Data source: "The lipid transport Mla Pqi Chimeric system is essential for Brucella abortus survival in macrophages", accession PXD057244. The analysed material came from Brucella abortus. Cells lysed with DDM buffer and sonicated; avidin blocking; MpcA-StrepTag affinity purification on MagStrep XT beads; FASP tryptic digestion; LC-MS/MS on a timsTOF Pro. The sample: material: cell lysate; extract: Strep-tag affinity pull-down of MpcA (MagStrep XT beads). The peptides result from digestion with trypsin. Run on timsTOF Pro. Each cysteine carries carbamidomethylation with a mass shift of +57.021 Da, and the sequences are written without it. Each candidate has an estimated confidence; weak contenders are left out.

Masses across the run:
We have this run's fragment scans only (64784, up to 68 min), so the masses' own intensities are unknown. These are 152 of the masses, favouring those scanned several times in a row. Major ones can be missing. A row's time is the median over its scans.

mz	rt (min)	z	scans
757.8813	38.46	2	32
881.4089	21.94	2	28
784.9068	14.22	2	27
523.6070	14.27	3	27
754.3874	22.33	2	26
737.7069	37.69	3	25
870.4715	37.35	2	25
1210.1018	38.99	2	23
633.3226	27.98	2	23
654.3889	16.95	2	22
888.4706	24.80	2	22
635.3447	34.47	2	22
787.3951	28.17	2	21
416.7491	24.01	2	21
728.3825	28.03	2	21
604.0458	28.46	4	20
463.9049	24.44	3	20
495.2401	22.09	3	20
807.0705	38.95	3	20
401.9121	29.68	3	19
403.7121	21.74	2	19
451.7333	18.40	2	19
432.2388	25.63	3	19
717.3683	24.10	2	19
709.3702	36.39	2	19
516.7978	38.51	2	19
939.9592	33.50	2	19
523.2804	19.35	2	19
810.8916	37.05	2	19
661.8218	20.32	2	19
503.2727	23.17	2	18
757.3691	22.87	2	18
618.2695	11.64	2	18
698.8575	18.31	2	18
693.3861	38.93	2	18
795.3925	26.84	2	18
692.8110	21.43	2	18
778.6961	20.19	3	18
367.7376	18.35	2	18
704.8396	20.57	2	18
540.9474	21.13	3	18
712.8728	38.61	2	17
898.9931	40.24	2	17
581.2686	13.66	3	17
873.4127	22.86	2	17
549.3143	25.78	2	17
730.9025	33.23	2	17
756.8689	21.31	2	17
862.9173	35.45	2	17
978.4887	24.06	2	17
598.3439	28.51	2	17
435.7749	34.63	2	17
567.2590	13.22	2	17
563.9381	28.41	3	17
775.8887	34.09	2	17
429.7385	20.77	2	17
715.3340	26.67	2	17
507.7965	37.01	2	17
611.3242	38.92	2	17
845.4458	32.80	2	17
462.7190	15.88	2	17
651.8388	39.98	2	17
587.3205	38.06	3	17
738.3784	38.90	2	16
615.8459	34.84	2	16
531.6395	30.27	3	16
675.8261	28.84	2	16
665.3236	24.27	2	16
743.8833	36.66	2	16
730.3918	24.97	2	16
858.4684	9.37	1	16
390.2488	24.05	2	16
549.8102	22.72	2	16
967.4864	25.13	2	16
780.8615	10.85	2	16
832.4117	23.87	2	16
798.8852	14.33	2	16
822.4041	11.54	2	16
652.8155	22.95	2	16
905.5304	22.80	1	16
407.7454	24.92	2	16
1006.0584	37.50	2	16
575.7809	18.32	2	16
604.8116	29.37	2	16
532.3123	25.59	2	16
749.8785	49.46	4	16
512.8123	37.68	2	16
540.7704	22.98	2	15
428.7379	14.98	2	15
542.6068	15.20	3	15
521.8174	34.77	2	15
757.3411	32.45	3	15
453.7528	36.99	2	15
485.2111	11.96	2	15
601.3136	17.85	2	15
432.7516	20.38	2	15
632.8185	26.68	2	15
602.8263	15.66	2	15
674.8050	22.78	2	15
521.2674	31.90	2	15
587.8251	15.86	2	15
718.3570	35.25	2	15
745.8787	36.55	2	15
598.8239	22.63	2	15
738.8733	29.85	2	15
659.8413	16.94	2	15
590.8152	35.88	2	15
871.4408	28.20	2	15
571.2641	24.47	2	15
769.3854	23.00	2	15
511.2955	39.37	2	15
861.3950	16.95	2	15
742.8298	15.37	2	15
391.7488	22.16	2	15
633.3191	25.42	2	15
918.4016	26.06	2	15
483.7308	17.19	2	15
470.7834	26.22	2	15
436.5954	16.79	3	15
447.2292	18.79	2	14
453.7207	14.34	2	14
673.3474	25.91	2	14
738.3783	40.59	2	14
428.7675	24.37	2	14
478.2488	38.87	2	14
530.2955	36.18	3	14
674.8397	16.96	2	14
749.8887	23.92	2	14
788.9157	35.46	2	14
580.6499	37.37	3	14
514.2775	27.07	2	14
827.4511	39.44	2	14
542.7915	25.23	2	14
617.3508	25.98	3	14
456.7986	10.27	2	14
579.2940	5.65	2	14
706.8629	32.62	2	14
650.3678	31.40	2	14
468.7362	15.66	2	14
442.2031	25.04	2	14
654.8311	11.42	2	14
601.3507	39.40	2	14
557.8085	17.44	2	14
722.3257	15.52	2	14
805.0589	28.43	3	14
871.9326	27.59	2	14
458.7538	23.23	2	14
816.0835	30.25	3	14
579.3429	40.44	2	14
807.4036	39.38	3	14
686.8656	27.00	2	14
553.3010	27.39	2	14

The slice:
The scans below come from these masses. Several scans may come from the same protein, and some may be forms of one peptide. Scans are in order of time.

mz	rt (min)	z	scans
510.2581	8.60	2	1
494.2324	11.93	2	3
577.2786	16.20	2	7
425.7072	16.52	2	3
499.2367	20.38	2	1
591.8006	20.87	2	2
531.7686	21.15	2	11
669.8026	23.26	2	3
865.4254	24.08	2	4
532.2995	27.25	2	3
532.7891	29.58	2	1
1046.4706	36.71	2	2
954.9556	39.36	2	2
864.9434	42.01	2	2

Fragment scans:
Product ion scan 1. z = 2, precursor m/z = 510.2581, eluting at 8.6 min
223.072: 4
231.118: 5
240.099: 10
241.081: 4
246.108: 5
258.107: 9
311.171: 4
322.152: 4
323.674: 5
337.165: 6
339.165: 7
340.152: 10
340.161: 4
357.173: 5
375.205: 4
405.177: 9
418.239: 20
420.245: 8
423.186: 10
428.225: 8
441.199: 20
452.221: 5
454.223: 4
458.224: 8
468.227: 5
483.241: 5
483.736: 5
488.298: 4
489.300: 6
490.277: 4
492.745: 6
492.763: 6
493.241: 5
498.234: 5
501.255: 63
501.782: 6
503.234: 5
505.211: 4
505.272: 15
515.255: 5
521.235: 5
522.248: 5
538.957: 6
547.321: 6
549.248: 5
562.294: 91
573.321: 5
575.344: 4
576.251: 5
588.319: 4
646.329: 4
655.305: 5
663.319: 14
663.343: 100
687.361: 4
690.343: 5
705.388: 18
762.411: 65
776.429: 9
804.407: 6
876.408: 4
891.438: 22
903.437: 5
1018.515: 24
Ranked matches:
1) QEVTGSATAR - confident, 99%
Protein: LPS-assembly protein LptD (lptD, Q57E55)
Fragment ions:
- y7, 663.343
- y6, 562.294
- y8, 762.411
- p-H2O^2+, 501.255
- y9, 891.438
- b4-NH3, 441.199
- y4, 418.239
- y5, 505.272
- b3-NH3, 340.152
- b2-H2O, 240.099
- b2, 258.107
- b4, 458.224
- b3-H2O, 339.165
- b7-H2O, 655.305
- b3, 357.173
- internal-TGS, 246.108
- b5, 515.255
- b2-NH3, 241.081

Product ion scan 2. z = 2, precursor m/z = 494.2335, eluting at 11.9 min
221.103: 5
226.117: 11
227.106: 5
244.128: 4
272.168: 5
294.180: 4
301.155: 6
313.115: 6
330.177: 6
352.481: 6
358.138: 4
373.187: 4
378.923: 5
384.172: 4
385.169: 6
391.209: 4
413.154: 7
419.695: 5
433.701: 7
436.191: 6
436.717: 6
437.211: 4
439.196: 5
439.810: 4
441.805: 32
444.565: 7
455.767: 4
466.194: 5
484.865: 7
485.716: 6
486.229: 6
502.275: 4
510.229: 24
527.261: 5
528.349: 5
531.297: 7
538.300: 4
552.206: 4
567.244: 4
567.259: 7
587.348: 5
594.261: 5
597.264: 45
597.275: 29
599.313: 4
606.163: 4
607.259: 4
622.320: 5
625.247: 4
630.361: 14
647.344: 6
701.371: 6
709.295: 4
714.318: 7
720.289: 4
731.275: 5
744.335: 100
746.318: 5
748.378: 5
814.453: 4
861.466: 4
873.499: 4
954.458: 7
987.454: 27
Ranked matches:
1) DKFSGYDR - confident, 98%
Protein: LPS-assembly protein LptD (lptD, Q57E55)
Fragment ions:
- y6, 744.335
- y5, 597.264
- p, 987.454
- y4, 510.229
- b2-H2O, 226.117
- y7^2+, 436.717
- y3-NH3, 436.191
- p-NH3^2+, 485.716
- b2-NH3, 227.106
- b3-H2O, 373.187
- b2, 244.128

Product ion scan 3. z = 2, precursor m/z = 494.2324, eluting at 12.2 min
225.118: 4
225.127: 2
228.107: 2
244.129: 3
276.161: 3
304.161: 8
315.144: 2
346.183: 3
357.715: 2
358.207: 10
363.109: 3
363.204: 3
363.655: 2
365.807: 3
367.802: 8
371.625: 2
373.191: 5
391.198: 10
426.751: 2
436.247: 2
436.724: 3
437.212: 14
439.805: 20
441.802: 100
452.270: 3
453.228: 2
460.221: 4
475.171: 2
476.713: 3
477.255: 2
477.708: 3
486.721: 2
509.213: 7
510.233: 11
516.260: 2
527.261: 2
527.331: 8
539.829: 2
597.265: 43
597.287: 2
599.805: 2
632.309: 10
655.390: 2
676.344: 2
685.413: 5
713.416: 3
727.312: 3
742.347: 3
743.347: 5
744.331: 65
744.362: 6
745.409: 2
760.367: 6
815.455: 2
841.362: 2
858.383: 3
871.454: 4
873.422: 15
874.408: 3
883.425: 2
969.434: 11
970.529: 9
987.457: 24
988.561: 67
The same precursor as scan 2 and at about the same time. The peaks in common include scan 2's b2, y4, y5, y6 and y7^2+.
Ranked matches:
1) DKFSGYDR - confident, 99%
Protein: LPS-assembly protein LptD (lptD, Q57E55)
Fragment ions:
- y6, 744.331
- y5, 597.265
- p, 987.457
- y4, 510.233
- b3, 391.198
- b3-H2O, 373.191
- b4-H2O, 460.221
- y7^2+, 436.724
- b2, 244.129
- a3, 363.204
- y6-NH3, 727.312

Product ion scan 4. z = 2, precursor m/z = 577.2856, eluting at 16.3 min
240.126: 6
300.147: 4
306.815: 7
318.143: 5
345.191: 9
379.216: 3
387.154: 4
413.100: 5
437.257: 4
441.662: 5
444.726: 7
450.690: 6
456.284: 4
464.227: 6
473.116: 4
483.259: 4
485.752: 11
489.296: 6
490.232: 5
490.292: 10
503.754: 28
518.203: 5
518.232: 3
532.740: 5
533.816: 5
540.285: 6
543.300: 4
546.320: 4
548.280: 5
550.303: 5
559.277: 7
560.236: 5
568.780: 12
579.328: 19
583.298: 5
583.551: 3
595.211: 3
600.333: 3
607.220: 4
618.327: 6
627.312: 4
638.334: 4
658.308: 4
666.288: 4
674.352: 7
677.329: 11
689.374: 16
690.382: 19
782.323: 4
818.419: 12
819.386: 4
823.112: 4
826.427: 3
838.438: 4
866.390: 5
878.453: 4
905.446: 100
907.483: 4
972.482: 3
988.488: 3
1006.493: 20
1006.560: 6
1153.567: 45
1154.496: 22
Ranked matches:
1) FTSEAEWKR - confident, 99%
Protein: LPS-assembly protein LptD (lptD, Q57E55)
Fragment ions:
- y7, 905.446
- p, 1153.567
- y8^2+, 503.754
- y8, 1006.493
- y5, 689.374
- p-NH3^2+, 568.780
- y6, 818.419
- y5^2+, 345.191
- y4, 618.327
- y3, 489.296
- b8^2+, 490.232
- b3-H2O, 318.143
- y4-H2O, 600.333
- b5-H2O, 518.232
- y8-H2O, 988.488

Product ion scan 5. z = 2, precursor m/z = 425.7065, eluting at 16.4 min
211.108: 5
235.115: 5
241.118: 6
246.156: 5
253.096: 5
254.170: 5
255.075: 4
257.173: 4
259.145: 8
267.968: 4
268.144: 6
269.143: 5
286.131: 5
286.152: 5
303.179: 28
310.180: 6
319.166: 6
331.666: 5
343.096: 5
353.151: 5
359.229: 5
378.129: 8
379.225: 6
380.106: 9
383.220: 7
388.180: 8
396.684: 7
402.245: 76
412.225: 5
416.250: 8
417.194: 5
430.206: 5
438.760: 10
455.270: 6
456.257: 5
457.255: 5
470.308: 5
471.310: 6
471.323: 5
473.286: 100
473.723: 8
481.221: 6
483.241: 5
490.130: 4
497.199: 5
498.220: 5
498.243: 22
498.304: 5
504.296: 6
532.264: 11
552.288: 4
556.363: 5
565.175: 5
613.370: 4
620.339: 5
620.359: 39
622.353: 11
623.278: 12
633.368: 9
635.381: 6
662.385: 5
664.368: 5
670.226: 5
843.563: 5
Ranked matches:
1) DDFAVQR - probable, 95%
Protein: LPS-assembly protein LptD (lptD, Q57E55)
Fragment ions:
- y4, 473.286
- y3, 402.245
- y5, 620.359
- y2, 303.179
- b3, 378.129
- y2-NH3, 286.152
- y4-NH3, 456.257
- p-NH3^2+, 417.194

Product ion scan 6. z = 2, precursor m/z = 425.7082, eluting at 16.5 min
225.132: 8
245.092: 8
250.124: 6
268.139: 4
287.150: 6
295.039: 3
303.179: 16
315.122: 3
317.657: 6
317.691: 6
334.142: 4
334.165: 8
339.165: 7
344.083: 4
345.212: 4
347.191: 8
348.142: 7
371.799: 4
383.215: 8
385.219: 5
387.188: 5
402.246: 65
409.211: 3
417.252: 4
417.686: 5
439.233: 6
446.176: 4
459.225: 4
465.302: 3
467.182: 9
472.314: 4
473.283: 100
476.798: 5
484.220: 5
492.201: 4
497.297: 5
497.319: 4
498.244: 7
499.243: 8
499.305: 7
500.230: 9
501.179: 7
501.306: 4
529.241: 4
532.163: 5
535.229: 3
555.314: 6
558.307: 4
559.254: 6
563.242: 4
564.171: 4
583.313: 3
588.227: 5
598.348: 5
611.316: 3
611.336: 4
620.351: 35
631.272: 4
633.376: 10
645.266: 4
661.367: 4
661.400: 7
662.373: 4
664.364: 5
Same precursor as scan 5 and at about the same time. The peaks in common include scan 5's y2, y3, y4 and y5.
Ranked matches:
1) DDFAVQR - confident, 99%
Protein: LPS-assembly protein LptD (lptD, Q57E55)
Fragment ions:
- y4, 473.283
- y3, 402.246
- y5, 620.351
- y2, 303.179
- y3-NH3, 385.219
- internal-DFA, 334.142

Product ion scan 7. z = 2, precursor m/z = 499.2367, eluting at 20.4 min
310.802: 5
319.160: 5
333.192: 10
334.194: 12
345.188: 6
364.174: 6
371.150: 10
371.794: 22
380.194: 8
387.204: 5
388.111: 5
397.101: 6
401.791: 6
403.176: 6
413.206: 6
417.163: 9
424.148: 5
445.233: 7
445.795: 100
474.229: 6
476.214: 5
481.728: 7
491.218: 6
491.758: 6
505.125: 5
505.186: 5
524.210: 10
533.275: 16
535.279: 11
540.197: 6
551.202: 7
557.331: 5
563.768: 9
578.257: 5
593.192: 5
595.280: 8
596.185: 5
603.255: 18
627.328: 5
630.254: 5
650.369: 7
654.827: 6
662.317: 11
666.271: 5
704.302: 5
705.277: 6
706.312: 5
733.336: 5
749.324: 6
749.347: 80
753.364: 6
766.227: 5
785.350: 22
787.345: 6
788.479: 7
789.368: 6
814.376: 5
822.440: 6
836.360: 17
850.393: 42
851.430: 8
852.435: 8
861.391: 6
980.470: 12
Compared with scan 4, the neutral mass is about 156.10 Da lighter. Moved by the same mass: scan 4's y3 to 333.192 (y2 here), y5 to 533.275 (y4 here), y6 to 662.317 (y5 here), y7 to 749.347 (y6 here), y8 to 850.393 (y7 here).
Ranked matches:
1) FTSEAEWK - confident, 99%
Protein: LPS-assembly protein LptD (lptD, Q57E55)
Fragment ions:
- y6, 749.347
- y7, 850.393
- y4, 533.275
- y5, 662.317
- y2, 333.192
- internal-SEAE, 417.163

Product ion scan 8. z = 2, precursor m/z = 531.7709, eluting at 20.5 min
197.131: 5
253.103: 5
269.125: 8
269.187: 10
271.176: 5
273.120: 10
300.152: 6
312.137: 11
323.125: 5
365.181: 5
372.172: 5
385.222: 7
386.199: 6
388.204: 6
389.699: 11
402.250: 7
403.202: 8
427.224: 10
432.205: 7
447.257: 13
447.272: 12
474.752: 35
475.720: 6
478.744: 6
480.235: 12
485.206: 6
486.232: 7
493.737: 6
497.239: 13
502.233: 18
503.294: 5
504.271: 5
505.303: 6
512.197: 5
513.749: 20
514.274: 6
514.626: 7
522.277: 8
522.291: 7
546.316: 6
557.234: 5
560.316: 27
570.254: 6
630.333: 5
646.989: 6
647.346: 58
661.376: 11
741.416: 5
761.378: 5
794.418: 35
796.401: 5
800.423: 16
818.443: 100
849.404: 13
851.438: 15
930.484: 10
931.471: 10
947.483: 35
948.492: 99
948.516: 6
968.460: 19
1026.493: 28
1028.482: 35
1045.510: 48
Ranked matches:
1) NPGFSGTNLR - confident, 99%
Protein: LPS-assembly protein LptD (lptD, Q57E55)
Fragment ions:
- y9, 948.492
- y6, 647.346
- y7, 794.418
- y9^2+, 474.752
- y5, 560.316
- y8, 851.438
- y9-NH3, 931.471
- internal-GTN, 273.120
- y9-H2O, 930.484
- b3, 269.125
- y3, 402.250
- y3-NH3, 385.222
- y2-NH3, 271.176
- y4, 503.294

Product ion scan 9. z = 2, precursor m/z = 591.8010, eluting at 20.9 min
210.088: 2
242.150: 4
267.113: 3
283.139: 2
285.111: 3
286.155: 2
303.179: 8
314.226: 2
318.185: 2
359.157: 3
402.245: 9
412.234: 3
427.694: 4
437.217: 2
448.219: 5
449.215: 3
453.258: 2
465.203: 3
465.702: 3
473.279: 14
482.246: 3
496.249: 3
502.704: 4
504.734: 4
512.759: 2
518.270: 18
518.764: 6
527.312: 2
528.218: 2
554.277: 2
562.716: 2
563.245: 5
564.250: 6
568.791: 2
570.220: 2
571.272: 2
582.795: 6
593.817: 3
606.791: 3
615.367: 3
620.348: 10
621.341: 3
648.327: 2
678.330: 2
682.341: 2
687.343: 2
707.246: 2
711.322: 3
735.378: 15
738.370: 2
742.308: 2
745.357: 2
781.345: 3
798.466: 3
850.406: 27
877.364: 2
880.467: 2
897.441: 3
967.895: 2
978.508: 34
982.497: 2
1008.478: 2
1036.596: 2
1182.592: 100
Against scan 6, this peptide measures about 332.19 Da heavier. The peaks in common include scan 6's y2, y3, y4 and y5.
Ranked matches:
1) FGKDDFAVQR - confident, 99%
Protein: LPS-assembly protein LptD (lptD, Q57E55)
Fragment ions:
- p, 1182.592
- y8, 978.508
- y7, 850.406
- y9^2+, 518.270
- y6, 735.378
- y4, 473.279
- y5, 620.348
- y3, 402.245
- y2, 303.179
- p-H2O^2+, 582.795
- b5, 563.245
- b4, 448.219
- b9^2+, 504.734
- b7, 781.345
- internal-KDD, 359.157
- b9, 1008.478
- y2-NH3, 286.155

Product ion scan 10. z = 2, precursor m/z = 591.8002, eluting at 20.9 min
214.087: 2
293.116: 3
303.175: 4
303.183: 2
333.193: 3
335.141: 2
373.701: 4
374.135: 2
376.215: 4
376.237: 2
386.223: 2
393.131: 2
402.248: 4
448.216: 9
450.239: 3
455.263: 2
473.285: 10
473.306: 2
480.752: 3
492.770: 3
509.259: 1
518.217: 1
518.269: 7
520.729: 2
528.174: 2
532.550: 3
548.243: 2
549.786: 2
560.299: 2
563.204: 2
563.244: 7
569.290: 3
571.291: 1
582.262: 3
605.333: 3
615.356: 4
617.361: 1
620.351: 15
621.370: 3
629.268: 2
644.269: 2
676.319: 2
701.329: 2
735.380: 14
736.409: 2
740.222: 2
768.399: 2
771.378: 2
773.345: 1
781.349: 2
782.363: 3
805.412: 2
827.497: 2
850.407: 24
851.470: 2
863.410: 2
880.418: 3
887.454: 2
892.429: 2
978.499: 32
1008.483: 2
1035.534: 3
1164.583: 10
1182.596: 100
The same precursor as scan 9 and at about the same time. The peaks in common include that scan's y2, y3, y4, y5, y6, y7, y8 and y9^2+.
Ranked matches:
1) FGKDDFAVQR - confident, 99%
Protein: LPS-assembly protein LptD (lptD, Q57E55)
Fragment ions:
- p, 1182.596
- y8, 978.499
- y7, 850.407
- y5, 620.351
- y6, 735.380
- y4, 473.285
- b4, 448.216
- y9^2+, 518.269
- b5, 563.244
- y2, 303.175
- y3, 402.248
- b8, 880.418
- b3, 333.193
- y8-H2O^2+, 480.752
- y9, 1035.534
- b7, 781.349
- b8-NH3, 863.410
- b9, 1008.483
- y9-H2O^2+, 509.259

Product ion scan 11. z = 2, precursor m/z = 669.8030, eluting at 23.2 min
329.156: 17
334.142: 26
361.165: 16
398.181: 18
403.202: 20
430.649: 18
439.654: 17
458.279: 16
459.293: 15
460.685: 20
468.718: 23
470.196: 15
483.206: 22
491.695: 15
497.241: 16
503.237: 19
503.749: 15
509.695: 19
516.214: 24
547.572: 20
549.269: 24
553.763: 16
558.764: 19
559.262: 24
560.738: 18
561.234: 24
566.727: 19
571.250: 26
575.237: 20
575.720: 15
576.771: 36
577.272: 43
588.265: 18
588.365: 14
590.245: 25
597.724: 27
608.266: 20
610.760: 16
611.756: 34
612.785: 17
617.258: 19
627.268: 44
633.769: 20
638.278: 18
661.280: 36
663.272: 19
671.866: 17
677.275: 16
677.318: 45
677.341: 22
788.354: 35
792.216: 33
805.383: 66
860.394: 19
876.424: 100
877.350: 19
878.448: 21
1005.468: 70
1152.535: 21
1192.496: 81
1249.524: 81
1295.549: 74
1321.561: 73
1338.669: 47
Ranked matches:
1) GEFEAQQSWEK - confident, 99%
Protein: LPS-assembly protein LptD (lptD, Q57E55)
Fragment ions:
- y7, 876.424
- b10, 1192.496
- y8, 1005.468
- y6, 805.383
- y9^2+ isotope, 577.272
- y9^2+, 576.771
- y6-NH3, 788.354
- b3, 334.142
- b5-H2O, 516.214
- y4, 549.269
- y9, 1152.535
- y6^2+, 403.202
- y8^2+, 503.237

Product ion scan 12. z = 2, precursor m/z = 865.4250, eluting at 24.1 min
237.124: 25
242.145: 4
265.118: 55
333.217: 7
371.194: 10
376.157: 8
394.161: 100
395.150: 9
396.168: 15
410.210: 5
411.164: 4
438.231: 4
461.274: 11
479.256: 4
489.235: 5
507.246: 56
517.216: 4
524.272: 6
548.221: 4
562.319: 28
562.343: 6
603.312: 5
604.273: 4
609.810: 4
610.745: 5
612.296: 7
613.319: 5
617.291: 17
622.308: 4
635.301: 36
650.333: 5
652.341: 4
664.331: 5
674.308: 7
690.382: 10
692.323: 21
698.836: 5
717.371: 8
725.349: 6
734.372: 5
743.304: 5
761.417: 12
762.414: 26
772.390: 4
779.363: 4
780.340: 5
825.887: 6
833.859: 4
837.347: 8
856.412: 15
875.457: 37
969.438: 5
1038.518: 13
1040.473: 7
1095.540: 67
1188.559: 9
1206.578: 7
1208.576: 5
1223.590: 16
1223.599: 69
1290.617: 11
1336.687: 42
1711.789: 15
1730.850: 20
Ranked matches:
1) TYEIQGYNAQTQVSK - confident, 99%
Protein: LPS-assembly protein LptD (lptD, Q57E55)
Fragment ions:
- b3, 394.161
- y11, 1223.599
- y10, 1095.540
- b4, 507.246
- b2, 265.118
- y12, 1336.687
- y8, 875.457
- b5, 635.301
- y5, 562.319
- a2, 237.124
- b6, 692.323
- b5-H2O, 617.291
- p-H2O^2+, 856.412
- y9, 1038.518
- y7, 761.417
- y4, 461.274
- internal-EIQ, 371.194
- y6, 690.382
- b3-H2O, 376.157
- y11^2+, 612.296
- y3, 333.217
- b9, 1040.473
- y11-NH3, 1206.578
- b6-H2O, 674.308
- b4-H2O, 489.235
- a6, 664.331
- b8, 969.438
- y8^2+, 438.231

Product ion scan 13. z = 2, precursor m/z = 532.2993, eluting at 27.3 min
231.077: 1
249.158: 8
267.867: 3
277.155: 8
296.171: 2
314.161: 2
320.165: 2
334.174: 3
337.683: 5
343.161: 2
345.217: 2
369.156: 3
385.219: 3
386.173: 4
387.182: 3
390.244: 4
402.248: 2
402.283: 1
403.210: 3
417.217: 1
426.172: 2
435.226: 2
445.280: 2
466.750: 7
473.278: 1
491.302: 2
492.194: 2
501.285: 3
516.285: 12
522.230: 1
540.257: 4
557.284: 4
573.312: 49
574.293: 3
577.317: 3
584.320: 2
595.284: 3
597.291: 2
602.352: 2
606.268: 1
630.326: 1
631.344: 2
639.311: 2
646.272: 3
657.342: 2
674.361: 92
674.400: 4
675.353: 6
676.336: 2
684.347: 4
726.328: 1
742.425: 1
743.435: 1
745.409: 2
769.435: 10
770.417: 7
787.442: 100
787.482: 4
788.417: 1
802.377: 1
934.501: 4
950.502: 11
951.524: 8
Ranked matches:
1) IYLTGINNR - confident, 99%
Protein: LPS-assembly protein LptD (lptD, Q57E55)
Fragment ions:
- y7, 787.442
- y6, 674.361
- y5, 573.312
- y4, 516.285
- y8, 950.502
- y7-H2O, 769.435
- b2, 277.155
- a2, 249.158
- y8-H2O^2+, 466.750
- y7-NH3, 770.417
- y6^2+, 337.683
- y3-NH3, 386.173
- b3, 390.244
- y3, 403.210
- y7-H2O^2+, 385.219
- internal-YLTG, 435.226
- y6-NH3, 657.342
- b4-H2O, 473.278

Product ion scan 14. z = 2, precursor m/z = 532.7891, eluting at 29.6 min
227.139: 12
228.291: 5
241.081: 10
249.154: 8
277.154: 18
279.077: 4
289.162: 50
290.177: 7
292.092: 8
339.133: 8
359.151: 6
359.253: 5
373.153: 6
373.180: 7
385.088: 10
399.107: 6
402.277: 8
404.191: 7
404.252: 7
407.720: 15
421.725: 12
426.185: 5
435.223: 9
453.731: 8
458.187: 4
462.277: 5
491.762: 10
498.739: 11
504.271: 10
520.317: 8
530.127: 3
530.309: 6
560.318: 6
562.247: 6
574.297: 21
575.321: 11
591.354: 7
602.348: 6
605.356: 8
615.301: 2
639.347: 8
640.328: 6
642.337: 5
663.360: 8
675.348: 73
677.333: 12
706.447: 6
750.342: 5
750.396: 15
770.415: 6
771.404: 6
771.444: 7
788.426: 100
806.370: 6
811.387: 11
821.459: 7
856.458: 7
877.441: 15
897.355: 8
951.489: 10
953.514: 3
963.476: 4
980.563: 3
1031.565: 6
Relative to scan 13, the neutral mass is about 0.98 Da heavier. The peaks in common include scan 13's b2. Shifted by that mass: that scan's y3 to 404.191, y5 to 574.297, y6 to 675.348, y7 to 788.426, y8 to 951.489.
Ranked matches:
1) IYLTGIN(deam)NR - confident, 98%
Protein: LPS-assembly protein LptD (lptD, Q57E55)
Fragment ions:
- y7, 788.426
- y6, 675.348
- y2, 289.162
- y5, 574.297
- b2, 277.154
- y8, 951.489
- internal-YLTG, 435.223
- y3, 404.191
- y7-NH3, 771.404
- y7-H2O, 770.415

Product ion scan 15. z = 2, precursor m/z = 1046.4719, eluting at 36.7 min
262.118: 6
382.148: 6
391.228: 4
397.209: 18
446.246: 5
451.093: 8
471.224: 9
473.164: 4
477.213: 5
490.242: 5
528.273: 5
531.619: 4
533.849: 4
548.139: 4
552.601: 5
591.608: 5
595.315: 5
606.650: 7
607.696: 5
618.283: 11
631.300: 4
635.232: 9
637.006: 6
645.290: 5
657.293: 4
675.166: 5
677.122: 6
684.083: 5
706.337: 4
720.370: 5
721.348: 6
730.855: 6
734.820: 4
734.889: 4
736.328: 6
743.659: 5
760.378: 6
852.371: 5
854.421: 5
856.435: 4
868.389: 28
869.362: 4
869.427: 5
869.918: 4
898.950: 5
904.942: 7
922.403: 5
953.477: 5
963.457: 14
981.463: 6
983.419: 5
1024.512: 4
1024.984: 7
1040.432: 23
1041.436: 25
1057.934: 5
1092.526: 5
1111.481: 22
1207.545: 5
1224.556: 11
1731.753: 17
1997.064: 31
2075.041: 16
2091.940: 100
Ranked matches:
1) FNVQESYLAGDPNEMYSK - confident, 99%
Protein: LPS-assembly protein LptD (lptD, Q57E55)
Fragment ions:
- p, 2091.940
- b7, 868.389
- y9 isotope, 1041.436
- y9, 1040.432
- y10, 1111.481
- y3, 397.209
- y15, 1731.753
- b8-H2O, 963.457
- b11, 1224.556
- b5, 618.283
- internal-NVQE, 471.224
- b2, 262.118
- b8, 981.463
- a8, 953.477
- y8, 983.419
- b11-NH3, 1207.545
- y5, 657.293

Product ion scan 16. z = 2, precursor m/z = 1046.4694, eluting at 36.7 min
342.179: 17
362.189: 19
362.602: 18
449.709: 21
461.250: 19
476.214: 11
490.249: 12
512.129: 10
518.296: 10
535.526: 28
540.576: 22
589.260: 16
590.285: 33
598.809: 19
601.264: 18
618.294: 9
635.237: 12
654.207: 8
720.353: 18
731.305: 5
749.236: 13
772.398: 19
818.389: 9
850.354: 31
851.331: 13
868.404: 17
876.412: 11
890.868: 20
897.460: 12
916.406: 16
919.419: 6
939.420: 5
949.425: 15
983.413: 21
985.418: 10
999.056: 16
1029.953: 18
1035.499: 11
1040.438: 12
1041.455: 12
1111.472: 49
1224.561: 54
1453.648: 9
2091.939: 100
The same precursor as scan 15 and at about the same time. Shared peaks include that scan's b5, b11, y8, y9 and y10.
Ranked matches:
1) FNVQESYLAGDPNEMYSK - probable, 90%
Protein: LPS-assembly protein LptD (lptD, Q57E55)
Fragment ions:
- p, 2091.939
- b11, 1224.561
- y10, 1111.472
- y8, 983.413
- b5-NH3, 601.264
- y9, 1040.438
- b5, 618.294

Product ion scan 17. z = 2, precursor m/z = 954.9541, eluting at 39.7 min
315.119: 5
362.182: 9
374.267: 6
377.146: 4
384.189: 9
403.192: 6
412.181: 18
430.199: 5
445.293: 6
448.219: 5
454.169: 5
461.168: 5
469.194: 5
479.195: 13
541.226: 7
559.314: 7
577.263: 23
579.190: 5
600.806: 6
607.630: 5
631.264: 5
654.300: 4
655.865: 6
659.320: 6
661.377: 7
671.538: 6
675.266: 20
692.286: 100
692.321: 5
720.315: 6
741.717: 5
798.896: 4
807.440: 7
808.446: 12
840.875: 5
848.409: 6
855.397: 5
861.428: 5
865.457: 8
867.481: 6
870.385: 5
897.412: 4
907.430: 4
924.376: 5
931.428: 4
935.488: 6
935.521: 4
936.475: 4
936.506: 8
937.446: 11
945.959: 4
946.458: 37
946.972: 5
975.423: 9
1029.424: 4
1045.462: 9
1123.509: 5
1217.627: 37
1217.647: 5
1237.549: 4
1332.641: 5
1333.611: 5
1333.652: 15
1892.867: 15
Ranked matches:
1) VDTNFDPANAGFTDAVVR - probable, 90%
Protein: LPS-assembly protein LptD (lptD, Q57E55)
Fragment ions:
- b6, 692.286
- p-NH3^2+, 946.458
- y12, 1217.627
- b5, 577.263
- b6-NH3, 675.266
- b4-H2O, 412.181
- b10, 1045.462
- y7, 807.440
- y5, 559.314
- y12-NH3^2+, 600.806
- y9, 935.488
- b4, 430.199
- y13, 1332.641
- internal-NFD, 377.146
- p-H2O^2+, 945.959

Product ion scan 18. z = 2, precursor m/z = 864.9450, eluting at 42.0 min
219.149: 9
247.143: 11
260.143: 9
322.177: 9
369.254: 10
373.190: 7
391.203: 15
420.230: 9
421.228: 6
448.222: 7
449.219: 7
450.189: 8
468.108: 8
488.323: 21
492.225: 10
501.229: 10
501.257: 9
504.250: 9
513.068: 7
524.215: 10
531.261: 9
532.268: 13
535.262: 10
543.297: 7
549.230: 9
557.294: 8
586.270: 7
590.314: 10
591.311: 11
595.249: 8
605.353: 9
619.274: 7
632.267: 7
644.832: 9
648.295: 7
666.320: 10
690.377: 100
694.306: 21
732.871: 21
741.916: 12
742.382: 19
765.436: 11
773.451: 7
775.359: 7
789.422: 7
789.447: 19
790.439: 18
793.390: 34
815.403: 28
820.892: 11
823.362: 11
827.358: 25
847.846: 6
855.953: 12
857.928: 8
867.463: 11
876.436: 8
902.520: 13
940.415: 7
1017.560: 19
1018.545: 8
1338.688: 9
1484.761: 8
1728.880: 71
Ranked matches:
1) VFGSGTYDLVSDTLVR - confident, 99%
Protein: LPS-assembly protein LptD (lptD, Q57E55)
Fragment ions:
- y6, 690.377
- p, 1728.880
- y15^2+, 815.403
- b8, 827.358
- y4, 488.323
- b7-H2O, 694.306
- y14-H2O^2+, 732.871
- y9, 1017.560
- y7, 789.447
- b4, 391.203
- y8, 902.520
- p-H2O^2+, 855.953
- b2, 247.143
- a2, 219.149
- b6-H2O, 531.261
- y12, 1338.688
- b5, 448.222
- b4-H2O, 373.190

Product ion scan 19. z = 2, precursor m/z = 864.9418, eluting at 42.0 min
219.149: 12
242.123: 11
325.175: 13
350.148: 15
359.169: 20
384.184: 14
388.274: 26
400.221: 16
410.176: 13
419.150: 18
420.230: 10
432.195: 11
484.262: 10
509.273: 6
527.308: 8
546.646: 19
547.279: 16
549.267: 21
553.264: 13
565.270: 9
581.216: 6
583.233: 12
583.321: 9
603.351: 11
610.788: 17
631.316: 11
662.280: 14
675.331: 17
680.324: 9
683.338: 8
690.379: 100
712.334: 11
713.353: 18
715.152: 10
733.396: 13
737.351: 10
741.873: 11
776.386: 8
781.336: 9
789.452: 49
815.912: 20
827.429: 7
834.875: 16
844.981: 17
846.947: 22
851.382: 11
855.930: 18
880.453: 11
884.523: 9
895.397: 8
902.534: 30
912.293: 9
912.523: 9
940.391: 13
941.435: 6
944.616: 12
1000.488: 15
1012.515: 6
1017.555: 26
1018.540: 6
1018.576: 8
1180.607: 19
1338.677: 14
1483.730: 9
Same precursor as scan 18 and at about the same time. The peaks in common include that scan's y6, y7, y8, y9 and y12.
Ranked matches:
1) VFGSGTYDLVSDTLVR - confident, 99%
Protein: LPS-assembly protein LptD (lptD, Q57E55)
Fragment ions:
- y6, 690.379
- y7, 789.452
- y8, 902.534
- y9, 1017.555
- b6, 549.267
- y10, 1180.607
- y13^2+, 713.353
- p-H2O^2+, 855.930
- y12, 1338.677
- a2, 219.149
- b7, 712.334
- y14^2+, 741.873
- y5, 603.351
- y8-H2O, 884.523
- y9^2+, 509.273

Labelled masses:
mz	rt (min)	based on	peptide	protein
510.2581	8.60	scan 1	QEVTGSATAR	lptD
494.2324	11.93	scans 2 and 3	DKFSGYDR	lptD
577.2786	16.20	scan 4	FTSEAEWKR	lptD
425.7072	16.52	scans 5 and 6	DDFAVQR	lptD
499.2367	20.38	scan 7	FTSEAEWK	lptD
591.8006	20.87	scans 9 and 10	FGKDDFAVQR	lptD
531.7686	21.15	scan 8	NPGFSGTNLR	lptD
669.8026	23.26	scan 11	GEFEAQQSWEK	lptD
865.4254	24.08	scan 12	TYEIQGYNAQTQVSK	lptD
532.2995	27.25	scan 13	IYLTGINNR	lptD
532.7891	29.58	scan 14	IYLTGIN(deam)NR	lptD
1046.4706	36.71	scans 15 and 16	FNVQESYLAGDPNEMYSK	lptD
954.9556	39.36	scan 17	VDTNFDPANAGFTDAVVR	lptD
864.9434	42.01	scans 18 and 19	VFGSGTYDLVSDTLVR	lptD

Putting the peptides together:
- Scans 1, 2, 3, 4, 5, 6, 7, 8, 9, 10, 11, 12, 13, 14, 15, 16, 17, 18 and 19: 13 peptides of LPS-assembly protein LptD (lptD, Q57E55). These scans cover residues 342-365, 375-392, 454-472, 495-512, 578-585, 666-686, 709-718 and 725-740 of its 792 residues.